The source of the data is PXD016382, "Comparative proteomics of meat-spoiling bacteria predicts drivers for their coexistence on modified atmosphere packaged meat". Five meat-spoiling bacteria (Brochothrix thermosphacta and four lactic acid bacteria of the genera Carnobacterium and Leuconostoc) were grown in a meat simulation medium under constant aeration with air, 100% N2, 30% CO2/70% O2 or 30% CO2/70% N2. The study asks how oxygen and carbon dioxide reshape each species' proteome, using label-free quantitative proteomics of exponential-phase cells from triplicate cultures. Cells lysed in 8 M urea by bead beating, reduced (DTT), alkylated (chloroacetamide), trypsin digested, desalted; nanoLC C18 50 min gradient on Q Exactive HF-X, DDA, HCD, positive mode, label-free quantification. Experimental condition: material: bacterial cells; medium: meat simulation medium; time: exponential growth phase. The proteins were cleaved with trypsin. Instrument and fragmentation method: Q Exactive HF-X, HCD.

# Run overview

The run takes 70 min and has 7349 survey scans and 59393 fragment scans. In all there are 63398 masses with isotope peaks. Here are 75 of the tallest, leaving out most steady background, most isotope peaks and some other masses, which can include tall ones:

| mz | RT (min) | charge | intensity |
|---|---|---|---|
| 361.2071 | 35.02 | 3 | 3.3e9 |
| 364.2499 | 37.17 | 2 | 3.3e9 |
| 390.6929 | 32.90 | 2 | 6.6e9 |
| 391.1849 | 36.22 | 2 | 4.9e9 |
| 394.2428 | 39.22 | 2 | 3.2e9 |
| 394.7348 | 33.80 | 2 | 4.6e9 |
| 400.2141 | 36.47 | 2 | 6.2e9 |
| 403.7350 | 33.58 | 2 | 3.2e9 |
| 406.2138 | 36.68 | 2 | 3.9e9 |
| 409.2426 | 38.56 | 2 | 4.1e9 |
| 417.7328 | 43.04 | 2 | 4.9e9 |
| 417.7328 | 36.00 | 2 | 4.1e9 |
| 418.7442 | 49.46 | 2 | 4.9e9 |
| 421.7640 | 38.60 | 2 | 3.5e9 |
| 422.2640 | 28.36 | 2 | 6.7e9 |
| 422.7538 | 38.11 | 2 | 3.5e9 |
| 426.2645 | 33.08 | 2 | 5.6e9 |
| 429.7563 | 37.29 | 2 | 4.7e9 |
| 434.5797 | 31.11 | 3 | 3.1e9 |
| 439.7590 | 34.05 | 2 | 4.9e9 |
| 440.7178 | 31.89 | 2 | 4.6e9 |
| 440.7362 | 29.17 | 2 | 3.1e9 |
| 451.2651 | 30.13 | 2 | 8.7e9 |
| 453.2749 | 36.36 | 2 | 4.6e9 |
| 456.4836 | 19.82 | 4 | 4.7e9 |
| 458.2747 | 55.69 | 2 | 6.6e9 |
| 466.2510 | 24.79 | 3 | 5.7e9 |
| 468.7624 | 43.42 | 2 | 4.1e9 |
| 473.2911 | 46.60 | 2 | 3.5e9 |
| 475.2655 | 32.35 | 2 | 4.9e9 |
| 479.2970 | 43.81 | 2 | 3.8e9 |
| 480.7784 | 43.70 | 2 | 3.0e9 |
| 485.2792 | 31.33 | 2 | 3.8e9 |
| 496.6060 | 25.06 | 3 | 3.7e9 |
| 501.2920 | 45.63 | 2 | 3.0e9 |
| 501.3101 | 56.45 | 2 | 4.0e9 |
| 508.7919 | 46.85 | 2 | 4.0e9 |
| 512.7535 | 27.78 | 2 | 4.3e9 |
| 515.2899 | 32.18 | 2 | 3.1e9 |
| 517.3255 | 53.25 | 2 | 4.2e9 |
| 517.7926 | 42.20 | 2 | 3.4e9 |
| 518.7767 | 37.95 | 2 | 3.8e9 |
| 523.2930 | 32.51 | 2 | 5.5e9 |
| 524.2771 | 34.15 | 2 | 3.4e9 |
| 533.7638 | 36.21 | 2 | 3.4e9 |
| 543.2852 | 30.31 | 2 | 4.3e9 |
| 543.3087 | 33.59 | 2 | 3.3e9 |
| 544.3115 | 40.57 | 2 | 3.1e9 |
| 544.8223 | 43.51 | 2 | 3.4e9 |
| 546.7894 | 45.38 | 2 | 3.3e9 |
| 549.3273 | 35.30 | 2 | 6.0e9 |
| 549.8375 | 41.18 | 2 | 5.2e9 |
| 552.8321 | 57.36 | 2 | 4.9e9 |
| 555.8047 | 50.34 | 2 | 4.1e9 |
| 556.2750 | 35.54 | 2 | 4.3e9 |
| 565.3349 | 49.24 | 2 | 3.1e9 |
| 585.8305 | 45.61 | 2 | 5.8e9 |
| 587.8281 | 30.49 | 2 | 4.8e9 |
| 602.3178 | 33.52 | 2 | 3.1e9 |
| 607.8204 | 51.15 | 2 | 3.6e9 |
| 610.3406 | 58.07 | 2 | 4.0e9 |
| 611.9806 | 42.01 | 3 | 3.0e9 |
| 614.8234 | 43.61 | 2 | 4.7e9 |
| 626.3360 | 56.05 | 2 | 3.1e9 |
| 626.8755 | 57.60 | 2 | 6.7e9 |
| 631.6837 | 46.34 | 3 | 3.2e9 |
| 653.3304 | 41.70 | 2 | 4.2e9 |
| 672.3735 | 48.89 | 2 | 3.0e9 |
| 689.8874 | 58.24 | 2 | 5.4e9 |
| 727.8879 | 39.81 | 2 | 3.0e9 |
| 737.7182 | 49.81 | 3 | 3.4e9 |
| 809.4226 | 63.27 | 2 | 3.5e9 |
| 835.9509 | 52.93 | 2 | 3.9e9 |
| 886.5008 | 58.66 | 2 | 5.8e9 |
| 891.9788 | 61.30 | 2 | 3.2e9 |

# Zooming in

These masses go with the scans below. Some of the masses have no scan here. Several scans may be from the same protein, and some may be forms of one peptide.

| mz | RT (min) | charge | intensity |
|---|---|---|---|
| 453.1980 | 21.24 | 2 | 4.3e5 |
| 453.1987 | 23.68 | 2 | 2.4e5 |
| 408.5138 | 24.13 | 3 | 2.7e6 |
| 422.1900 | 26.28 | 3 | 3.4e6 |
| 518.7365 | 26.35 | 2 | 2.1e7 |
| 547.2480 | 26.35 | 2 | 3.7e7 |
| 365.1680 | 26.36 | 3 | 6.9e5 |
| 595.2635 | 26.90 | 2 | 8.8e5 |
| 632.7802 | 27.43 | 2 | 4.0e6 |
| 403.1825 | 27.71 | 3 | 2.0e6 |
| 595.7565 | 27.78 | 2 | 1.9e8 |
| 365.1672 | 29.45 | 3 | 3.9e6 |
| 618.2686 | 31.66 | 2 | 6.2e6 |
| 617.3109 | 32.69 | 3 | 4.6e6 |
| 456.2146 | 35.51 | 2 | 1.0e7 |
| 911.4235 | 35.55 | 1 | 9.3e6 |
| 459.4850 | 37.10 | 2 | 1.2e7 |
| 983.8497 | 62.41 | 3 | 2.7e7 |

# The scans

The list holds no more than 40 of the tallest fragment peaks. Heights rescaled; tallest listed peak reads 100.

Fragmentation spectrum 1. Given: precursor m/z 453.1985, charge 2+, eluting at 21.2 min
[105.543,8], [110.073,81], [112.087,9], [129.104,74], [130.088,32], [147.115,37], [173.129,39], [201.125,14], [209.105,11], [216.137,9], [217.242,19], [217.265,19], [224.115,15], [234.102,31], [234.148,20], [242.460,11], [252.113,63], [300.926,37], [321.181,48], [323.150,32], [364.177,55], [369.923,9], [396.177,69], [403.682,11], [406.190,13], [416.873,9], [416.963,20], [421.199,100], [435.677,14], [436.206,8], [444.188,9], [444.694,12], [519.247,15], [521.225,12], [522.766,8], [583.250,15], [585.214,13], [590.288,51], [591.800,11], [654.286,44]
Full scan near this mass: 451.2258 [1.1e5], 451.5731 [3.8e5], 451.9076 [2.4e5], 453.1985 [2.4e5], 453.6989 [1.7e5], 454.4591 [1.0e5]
Rank 1: GGHAM(+15.99)DSSK, probability 99%
From: 6-phosphogluconate dehydrogenase, decarboxylating (gnd, A0A9Q3XT22)
Matched peaks:
- y1, 147.115
- y2, 234.148
- y3, 321.181
- y4, 436.206
- y5, 583.250
- y6, 654.286
- y7++, 396.177
- b3, 252.113
- b4, 323.150
- b6, 585.214
- y1-H2O, 129.104
- y1-NH3, 130.088
- y2-H2O, 216.137
- y5-CH4SO, 519.247
- y6-CH4SO, 590.288
- y7-CH4SO++, 364.177
- b3-H2O, 234.102
- b5-CH4SO, 406.190
- a3, 224.115
- p-CH4SO++, 421.199
- p-H2O++, 444.188
- int. HA, 209.105
- immonium H, 110.073

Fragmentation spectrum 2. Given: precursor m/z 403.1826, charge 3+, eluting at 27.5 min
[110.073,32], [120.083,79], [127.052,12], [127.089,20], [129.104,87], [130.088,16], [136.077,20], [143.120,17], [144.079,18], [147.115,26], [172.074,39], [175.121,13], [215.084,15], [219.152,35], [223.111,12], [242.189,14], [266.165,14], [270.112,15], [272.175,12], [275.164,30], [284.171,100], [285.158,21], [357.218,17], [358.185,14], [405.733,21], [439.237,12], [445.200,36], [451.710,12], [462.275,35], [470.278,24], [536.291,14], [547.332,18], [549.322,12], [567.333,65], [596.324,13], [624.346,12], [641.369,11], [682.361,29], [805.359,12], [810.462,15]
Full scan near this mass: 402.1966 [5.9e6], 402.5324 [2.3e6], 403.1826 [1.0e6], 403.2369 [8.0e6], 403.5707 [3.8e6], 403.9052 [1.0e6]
Rank 1: NGFGGHAMDSSK, probability 90%
From: 6-phosphogluconate dehydrogenase, decarboxylating (gnd, A0A9Q3XT22)
Matched peaks:
- y1, 147.115
- y9++, 445.200
- b2, 172.074
- y1-NH3, 130.088
- a2, 144.079
- immonium H, 110.073
- immonium F, 120.083

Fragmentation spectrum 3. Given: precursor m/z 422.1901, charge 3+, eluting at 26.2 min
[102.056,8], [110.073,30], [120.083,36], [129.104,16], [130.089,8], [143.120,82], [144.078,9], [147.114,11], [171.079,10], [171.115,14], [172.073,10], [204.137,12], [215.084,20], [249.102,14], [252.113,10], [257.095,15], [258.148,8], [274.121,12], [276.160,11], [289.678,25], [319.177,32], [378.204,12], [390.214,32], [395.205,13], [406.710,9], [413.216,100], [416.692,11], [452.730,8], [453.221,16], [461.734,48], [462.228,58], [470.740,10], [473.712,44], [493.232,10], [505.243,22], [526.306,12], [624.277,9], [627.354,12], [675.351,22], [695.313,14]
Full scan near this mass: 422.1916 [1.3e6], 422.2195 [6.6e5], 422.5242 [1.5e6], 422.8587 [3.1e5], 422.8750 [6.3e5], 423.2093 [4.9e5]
Rank 1: NGFGGHAMD(+57.02)SSK, probability 35% / NGFGGHAMDSSK(+57.02), probability 5%
The peaks do not settle the modification site.
From: 6-phosphogluconate dehydrogenase, decarboxylating (gnd, A0A9Q3XT22), if the peptide is right
Matched peaks (top candidate):
- y1, 147.114
- y4, 493.232
- y5, 624.277
- y6, 695.313
- y7++, 416.692
- y9++, 473.712
- b2, 172.073
- y1-H2O, 129.104
- y1-NH3, 130.089
- a2, 144.078
- int. GGH, 252.113
- immonium H, 110.073
- immonium F, 120.083

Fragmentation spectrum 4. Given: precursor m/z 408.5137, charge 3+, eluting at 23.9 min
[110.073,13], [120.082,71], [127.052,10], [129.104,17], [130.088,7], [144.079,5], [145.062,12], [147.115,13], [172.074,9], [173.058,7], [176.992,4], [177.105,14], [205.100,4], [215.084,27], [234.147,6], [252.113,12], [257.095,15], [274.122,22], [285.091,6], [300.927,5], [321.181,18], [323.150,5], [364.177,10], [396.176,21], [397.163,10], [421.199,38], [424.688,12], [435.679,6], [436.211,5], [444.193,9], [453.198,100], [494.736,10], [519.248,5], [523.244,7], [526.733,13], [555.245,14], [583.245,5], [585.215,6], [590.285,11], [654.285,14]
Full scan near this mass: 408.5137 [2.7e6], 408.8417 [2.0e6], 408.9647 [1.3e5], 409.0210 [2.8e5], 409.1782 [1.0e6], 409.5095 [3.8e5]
Compared with scan 2, this peptide measures about 15.99 Da heavier. Recurring here: scan 2's b2 and y1. Moved by the same mass, divided by the ion's charge: that scan's y9++ to 453.198.
Rank 1: NGFGGHAM(+15.99)DSSK, probability 99%
From: 6-phosphogluconate dehydrogenase, decarboxylating (gnd, A0A9Q3XT22)
Matched peaks:
- y1, 147.115
- y2, 234.147
- y3, 321.181
- y4, 436.211
- y5, 583.245
- y6, 654.285
- y7++, 396.176
- y8++, 424.688
- y9++, 453.198
- y10++, 526.733
- y11++, 555.245
- b2, 172.074
- y1-H2O, 129.104
- y1-NH3, 130.088
- y5-CH4SO, 519.248
- y6-CH4SO, 590.285
- y7-CH4SO++, 364.177
- y9-CH4SO++, 421.199
- y9-H2O++, 444.193
- y10-CH4SO++, 494.736
- y11-CH4SO++, 523.244
- a2, 144.079
- int. GF-CO, 177.105
- int. GF, 205.100
- int. GGH, 252.113
- int. GGHA, 323.150
- immonium H, 110.073
- immonium F, 120.082

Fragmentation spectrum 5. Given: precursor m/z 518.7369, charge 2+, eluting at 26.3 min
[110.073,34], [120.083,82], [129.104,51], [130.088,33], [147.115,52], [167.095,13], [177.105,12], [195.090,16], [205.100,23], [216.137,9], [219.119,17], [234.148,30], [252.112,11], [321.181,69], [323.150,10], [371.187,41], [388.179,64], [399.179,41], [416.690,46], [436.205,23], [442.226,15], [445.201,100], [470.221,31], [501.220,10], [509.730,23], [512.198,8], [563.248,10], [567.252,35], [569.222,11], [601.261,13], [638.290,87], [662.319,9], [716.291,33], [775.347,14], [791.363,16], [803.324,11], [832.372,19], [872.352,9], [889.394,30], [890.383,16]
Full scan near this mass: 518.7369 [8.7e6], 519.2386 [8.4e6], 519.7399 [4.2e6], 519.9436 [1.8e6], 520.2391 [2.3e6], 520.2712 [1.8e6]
Relative to scan 1, the neutral mass is about 131.08 Da heavier. The peaks in common include scan 1's y1, y2, y3 and y4. Moved by the same mass: scan 1's b6 to 716.291 (b7 here).
Rank 1: FGGHAMDSSK, probability 99%
From: 6-phosphogluconate dehydrogenase, decarboxylating (gnd, A0A9Q3XT22)
Matched peaks:
- y1, 147.115
- y2, 234.148
- y3, 321.181
- y4, 436.205
- y5, 567.252
- y6, 638.290
- y7, 775.347
- y7++, 388.179
- y8, 832.372
- y8++, 416.690
- y9, 889.394
- y9++, 445.201
- b2, 205.100
- b4, 399.179
- b5, 470.221
- b6, 601.261
- b7, 716.291
- b8, 803.324
- y1-H2O, 129.104
- y1-NH3, 130.088
- y2-H2O, 216.137
- b9-H2O, 872.352
- a2, 177.105
- a4, 371.187
- a5, 442.226
- p-H2O++, 509.730
- int. GH-CO, 167.095
- int. GH, 195.090
- int. GGH, 252.112
- int. GGHA, 323.150
- immonium H, 110.073
- immonium F, 120.083

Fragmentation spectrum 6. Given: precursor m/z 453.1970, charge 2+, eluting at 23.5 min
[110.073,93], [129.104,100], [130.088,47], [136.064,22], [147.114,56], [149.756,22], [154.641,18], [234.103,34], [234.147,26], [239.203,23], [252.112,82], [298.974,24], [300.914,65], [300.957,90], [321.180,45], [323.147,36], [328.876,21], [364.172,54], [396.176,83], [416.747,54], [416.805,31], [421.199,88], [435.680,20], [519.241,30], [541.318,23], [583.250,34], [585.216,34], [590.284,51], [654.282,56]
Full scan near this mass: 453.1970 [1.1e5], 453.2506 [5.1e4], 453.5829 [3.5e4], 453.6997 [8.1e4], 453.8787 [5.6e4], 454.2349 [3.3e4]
The same precursor as scan 1, but 2 min later. Shared peaks include scan 1's b4, b6, y1, y2, y3, y5, y6 and y7++.
Rank 1: GGHAM(+15.99)DSSK, probability 99%
From: 6-phosphogluconate dehydrogenase, decarboxylating (gnd, A0A9Q3XT22)
Matched peaks:
- y1, 147.114
- y2, 234.147
- y3, 321.180
- y5, 583.250
- y6, 654.282
- y7++, 396.176
- b3, 252.112
- b4, 323.147
- b6, 585.216
- y1-H2O, 129.104
- y1-NH3, 130.088
- y6-CH4SO, 590.284
- b3-H2O, 234.103
- p-CH4SO++, 421.199
- immonium H, 110.073

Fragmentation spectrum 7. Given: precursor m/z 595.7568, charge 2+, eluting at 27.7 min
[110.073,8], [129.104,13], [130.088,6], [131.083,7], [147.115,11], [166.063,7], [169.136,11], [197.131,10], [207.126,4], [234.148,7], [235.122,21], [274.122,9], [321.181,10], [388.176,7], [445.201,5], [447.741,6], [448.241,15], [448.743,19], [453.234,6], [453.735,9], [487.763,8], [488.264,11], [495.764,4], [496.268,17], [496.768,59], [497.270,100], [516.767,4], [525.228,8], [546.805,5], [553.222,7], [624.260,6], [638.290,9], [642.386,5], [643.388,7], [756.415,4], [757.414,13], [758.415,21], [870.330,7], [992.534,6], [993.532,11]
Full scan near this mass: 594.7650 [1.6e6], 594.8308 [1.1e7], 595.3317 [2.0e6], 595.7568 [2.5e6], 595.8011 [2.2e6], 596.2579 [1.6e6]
Relative to scan 4, this peptide measures about 33.02 Da lighter. Recurring here: that scan's y1, y2 and y3.
Rank 1: N(-17.03)GFGGHAMDSSK, probability 70%
From: 6-phosphogluconate dehydrogenase, decarboxylating (gnd, A0A9Q3XT22), if the peptide is right
Matched peaks:
- y1, 147.115
- y2, 234.148
- y3, 321.181
- y6, 638.290
- y7++, 388.176
- y9++, 445.201
- b6, 553.222
- b7, 624.260
- b9, 870.330
- y1-H2O, 129.104
- y1-NH3, 130.088
- a3, 274.122
- a6, 525.228
- immonium H, 110.073

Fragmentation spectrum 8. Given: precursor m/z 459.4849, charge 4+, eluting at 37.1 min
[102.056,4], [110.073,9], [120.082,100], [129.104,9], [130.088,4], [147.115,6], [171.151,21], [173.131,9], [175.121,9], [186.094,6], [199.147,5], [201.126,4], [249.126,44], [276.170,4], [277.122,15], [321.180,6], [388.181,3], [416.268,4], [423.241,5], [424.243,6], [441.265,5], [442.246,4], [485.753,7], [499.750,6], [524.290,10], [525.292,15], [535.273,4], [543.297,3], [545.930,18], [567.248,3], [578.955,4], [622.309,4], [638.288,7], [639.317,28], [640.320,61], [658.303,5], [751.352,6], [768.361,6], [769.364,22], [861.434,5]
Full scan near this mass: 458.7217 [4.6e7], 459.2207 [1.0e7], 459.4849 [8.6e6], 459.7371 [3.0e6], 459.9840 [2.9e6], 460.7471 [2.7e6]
Rank 1: VVSALRN(+0.98)GFGGHAMDSSK at M+1, probability 85%
From: 6-phosphogluconate dehydrogenase, decarboxylating (gnd, A0A9Q3XT22)
Matched peaks:
- y1, 147.115
- y3, 321.180
- y5, 567.248
- y6, 638.288
- y7++, 388.181
- y16+++, 545.930
- y17+++, 578.955
- b2, 199.147
- y1-H2O, 129.104
- y1-NH3, 130.088
- a2, 171.151
- int. LRN(+0.98)G, 442.246
- immonium H, 110.073
- immonium F, 120.082

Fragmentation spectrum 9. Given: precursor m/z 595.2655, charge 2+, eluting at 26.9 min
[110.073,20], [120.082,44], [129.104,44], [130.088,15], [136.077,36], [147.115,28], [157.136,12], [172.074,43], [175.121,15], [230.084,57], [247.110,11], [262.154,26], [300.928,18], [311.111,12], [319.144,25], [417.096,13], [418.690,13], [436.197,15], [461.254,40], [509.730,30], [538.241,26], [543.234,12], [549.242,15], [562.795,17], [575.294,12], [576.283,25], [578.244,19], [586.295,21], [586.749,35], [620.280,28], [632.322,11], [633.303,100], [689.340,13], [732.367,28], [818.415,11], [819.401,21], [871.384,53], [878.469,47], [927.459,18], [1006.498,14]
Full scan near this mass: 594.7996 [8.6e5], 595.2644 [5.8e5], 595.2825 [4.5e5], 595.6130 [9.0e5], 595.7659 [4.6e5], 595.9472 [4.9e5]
Compared with scan 2, this peptide measures about 18.01 Da lighter. Recurring here: scan 2's b2 and y1. Moved by the same mass, divided by the ion's charge: that scan's y9++ to 436.197.
Rank 1: NGFGGHAMD(-18.01)SSK, probability 50% / NGFGGHAMDS(-18.01)SK, probability 15% / NGFGGHAMDSS(-18.01)K, probability 15%
The peaks do not settle the modification site.
From: 6-phosphogluconate dehydrogenase, decarboxylating (gnd, A0A9Q3XT22)
Matched peaks (top candidate):
- y1, 147.115
- y5, 549.242
- y6, 620.280
- y9, 871.384
- y9++, 436.197
- y10++, 509.730
- y11++, 538.241
- b2, 172.074
- b3, 319.144
- y1-H2O, 129.104
- y1-NH3, 130.088
- p-NH3++, 586.749
- immonium H, 110.073
- immonium F, 120.082

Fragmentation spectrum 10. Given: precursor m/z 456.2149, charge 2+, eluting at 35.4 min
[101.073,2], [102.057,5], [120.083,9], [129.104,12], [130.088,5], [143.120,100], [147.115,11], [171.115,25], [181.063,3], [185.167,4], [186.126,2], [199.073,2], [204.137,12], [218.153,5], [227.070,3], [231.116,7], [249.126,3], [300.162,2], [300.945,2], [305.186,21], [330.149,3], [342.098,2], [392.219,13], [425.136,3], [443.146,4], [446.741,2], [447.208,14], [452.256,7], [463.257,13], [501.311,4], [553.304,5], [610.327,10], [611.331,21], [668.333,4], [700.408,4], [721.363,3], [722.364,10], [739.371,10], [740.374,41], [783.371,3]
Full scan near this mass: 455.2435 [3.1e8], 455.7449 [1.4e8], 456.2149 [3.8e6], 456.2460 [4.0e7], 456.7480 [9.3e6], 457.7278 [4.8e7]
Rank 1: QDDTFTGK, probability 99%
From: 6-phosphogluconate dehydrogenase, decarboxylating (gnd, A0A9Q3XT22)
Matched peaks:
- y1, 147.115
- y2, 204.137
- y3, 305.186
- y4, 452.256
- y5, 553.304
- y6, 668.333
- y1-H2O, 129.104
- y1-NH3, 130.088
- y2-H2O, 186.126
- b2-NH3, 227.070
- b3-NH3, 342.098
- b4-NH3, 443.146
- a1, 101.073
- p-H2O++, 447.208
- immonium F, 120.083

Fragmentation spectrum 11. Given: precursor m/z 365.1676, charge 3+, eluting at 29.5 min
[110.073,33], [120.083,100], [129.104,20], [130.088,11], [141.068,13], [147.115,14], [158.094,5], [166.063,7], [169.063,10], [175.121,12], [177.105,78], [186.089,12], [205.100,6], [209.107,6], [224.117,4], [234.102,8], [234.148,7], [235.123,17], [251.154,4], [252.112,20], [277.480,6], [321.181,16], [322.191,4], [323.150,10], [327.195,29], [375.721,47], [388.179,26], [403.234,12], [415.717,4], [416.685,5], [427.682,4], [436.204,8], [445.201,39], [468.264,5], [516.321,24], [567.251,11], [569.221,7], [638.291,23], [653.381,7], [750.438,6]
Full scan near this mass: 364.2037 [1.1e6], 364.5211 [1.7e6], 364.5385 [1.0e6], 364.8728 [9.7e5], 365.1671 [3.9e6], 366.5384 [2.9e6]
Compared with scan 5, the neutral mass is about 57.02 Da heavier. Shared peaks include that scan's y1, y2, y3, y5, y6, y7++ and y9++.
Rank 1: GFGGHAMDSSK, probability 99%
From: 6-phosphogluconate dehydrogenase, decarboxylating (gnd, A0A9Q3XT22)
Matched peaks:
- y1, 147.115
- y2, 234.148
- y3, 321.181
- y5, 567.251
- y6, 638.291
- y7++, 388.179
- y9++, 445.201
- b2, 205.100
- y1-H2O, 129.104
- y1-NH3, 130.088
- a2, 177.105
- int. HA, 209.107
- int. GGH, 252.112
- int. GGHA, 323.150
- immonium H, 110.073
- immonium F, 120.083

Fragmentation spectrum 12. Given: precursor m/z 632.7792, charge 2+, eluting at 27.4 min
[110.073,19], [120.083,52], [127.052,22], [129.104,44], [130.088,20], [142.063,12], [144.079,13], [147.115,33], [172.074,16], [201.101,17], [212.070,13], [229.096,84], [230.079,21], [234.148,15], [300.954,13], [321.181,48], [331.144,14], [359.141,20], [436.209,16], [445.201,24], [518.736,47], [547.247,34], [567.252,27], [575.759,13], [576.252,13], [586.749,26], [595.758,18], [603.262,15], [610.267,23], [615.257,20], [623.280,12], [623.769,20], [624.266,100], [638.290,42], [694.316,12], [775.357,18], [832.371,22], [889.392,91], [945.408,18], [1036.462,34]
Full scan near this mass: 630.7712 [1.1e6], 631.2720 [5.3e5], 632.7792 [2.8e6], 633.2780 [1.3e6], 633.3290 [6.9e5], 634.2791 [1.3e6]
Relative to scan 2, this peptide measures about 57.02 Da heavier. The peaks in common include scan 2's y1 and y9++. Shifted by that mass: that scan's b2 to 229.096.
Rank 1: (+57.02)-NGFGGHAMDSSK, probability 85%
From: 6-phosphogluconate dehydrogenase, decarboxylating (gnd, A0A9Q3XT22)
Matched peaks:
- y1, 147.115
- y2, 234.148
- y3, 321.181
- y4, 436.209
- y5, 567.252
- y6, 638.290
- y7, 775.357
- y8, 832.371
- y9, 889.392
- y9++, 445.201
- y10, 1036.462
- y10++, 518.736
- y11++, 547.247
- b1, 172.074
- b2, 229.096
- y1-H2O, 129.104
- y1-NH3, 130.088
- b2-NH3, 212.070
- b3-NH3, 359.141
- a1, 144.079
- a2, 201.101
- p-NH3++, 624.266
- immonium H, 110.073
- immonium F, 120.083

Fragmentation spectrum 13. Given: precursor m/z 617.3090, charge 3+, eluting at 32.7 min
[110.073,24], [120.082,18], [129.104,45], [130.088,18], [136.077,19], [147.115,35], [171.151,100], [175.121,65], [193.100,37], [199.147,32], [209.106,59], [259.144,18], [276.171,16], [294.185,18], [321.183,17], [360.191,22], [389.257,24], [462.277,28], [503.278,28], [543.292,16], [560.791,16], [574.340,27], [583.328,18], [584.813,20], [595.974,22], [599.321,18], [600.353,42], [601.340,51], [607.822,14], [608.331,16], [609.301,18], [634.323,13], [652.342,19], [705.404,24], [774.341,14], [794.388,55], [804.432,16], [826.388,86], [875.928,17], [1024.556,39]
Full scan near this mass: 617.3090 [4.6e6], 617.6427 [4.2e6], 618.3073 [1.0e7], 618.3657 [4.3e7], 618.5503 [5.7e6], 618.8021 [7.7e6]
Rank 1: VVSALRN(+0.98)GFGGHAM(+15.99)DSSK, probability 70%
From: 6-phosphogluconate dehydrogenase, decarboxylating (gnd, A0A9Q3XT22), if the peptide is right
Matched peaks:
- y1, 147.115
- y3, 321.183
- y16++, 826.388
- y17++, 875.928
- b2, 199.147
- y1-H2O, 129.104
- y1-NH3, 130.088
- y16-CH4SO++, 794.388
- a2, 171.151
- p-CH4SO+++, 595.974
- immonium H, 110.073
- immonium F, 120.082

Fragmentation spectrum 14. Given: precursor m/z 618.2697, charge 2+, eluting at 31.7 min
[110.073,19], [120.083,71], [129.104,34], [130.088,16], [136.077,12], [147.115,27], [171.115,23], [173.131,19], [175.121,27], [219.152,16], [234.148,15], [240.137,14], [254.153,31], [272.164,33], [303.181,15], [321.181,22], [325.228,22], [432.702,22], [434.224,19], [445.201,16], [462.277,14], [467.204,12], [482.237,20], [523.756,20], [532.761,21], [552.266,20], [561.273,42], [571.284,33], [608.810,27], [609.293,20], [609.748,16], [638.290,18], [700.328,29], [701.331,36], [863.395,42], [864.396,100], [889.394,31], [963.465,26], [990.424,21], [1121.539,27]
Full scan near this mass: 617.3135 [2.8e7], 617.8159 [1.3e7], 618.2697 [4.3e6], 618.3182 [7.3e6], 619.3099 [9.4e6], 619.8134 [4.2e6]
Rank 1: (+27.99)-NGFGGHAMDSSK, probability 35%
From: 6-phosphogluconate dehydrogenase, decarboxylating (gnd, A0A9Q3XT22), if the peptide is right
Matched peaks:
- y1, 147.115
- y2, 234.148
- y3, 321.181
- y6, 638.290
- y9, 889.394
- y9++, 445.201
- y1-H2O, 129.104
- y1-NH3, 130.088
- p-NH3++, 609.748
- immonium H, 110.073
- immonium F, 120.083

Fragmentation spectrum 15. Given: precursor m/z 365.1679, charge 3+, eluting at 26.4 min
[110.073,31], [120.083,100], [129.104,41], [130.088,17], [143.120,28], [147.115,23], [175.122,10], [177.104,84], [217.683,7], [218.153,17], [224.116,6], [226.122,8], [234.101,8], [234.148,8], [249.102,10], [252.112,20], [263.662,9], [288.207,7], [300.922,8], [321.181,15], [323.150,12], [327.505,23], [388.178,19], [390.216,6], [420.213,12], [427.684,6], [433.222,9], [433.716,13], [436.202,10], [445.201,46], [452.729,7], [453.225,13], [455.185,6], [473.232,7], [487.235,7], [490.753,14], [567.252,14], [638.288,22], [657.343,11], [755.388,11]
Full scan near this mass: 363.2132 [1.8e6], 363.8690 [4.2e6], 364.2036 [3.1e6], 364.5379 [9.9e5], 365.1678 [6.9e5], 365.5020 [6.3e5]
The same precursor as scan 11, but 3 min earlier. Recurring here: that scan's y1, y2, y3, y5, y6, y7++ and y9++.
Rank 1: GFGGHAMDSSK, probability 99%
From: 6-phosphogluconate dehydrogenase, decarboxylating (gnd, A0A9Q3XT22)
Matched peaks:
- y1, 147.115
- y2, 234.148
- y3, 321.181
- y5, 567.252
- y6, 638.288
- y7++, 388.178
- y9++, 445.201
- y1-H2O, 129.104
- y1-NH3, 130.088
- a2, 177.104
- int. GGH, 252.112
- int. GGHA, 323.150
- immonium H, 110.073
- immonium F, 120.083

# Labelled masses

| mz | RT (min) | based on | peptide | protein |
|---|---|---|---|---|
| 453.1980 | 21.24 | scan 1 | GGHAM(+15.99)DSSK | gnd |
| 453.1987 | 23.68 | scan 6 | GGHAM(+15.99)DSSK | gnd |
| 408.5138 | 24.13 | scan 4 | NGFGGHAM(+15.99)DSSK | gnd |
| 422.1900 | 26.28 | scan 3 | NGFGGHAMD(+57.02)SSK (only a guess) | gnd, if the peptide is right |
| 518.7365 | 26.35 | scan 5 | FGGHAMDSSK | gnd |
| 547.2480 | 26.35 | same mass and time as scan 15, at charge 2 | GFGGHAMDSSK | gnd |
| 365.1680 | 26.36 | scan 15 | GFGGHAMDSSK | gnd |
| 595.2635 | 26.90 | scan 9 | NGFGGHAMD(-18.01)SSK (site uncertain) | gnd |
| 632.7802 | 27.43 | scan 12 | (+57.02)-NGFGGHAMDSSK | gnd |
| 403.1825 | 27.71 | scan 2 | NGFGGHAMDSSK | gnd |
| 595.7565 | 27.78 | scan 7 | N(-17.03)GFGGHAMDSSK (uncertain) | gnd, if the peptide is right |
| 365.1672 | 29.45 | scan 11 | GFGGHAMDSSK | gnd |
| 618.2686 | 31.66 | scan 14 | (+27.99)-NGFGGHAMDSSK (only a guess) | gnd, if the peptide is right |
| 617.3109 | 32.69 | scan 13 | VVSALRN(+0.98)GFGGHAM(+15.99)DSSK (uncertain) | gnd, if the peptide is right |
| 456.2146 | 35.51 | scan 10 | QDDTFTGK | gnd |
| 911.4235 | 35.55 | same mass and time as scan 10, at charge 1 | QDDTFTGK | gnd |
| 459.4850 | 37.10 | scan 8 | VVSALRN(+0.98)GFGGHAMDSSK at M+1 | gnd |
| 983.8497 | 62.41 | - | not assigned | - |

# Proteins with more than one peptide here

- Scans 1, 2, 4, 5, 6, 8, 9, 10, 11, 12 and 15: 6 peptides of 6-phosphogluconate dehydrogenase, decarboxylating (gnd, A0A9Q3XT22). These scans cover residues 277-302 of its 302 residues. Scans 3, 7, 13 and 14 may belong here too.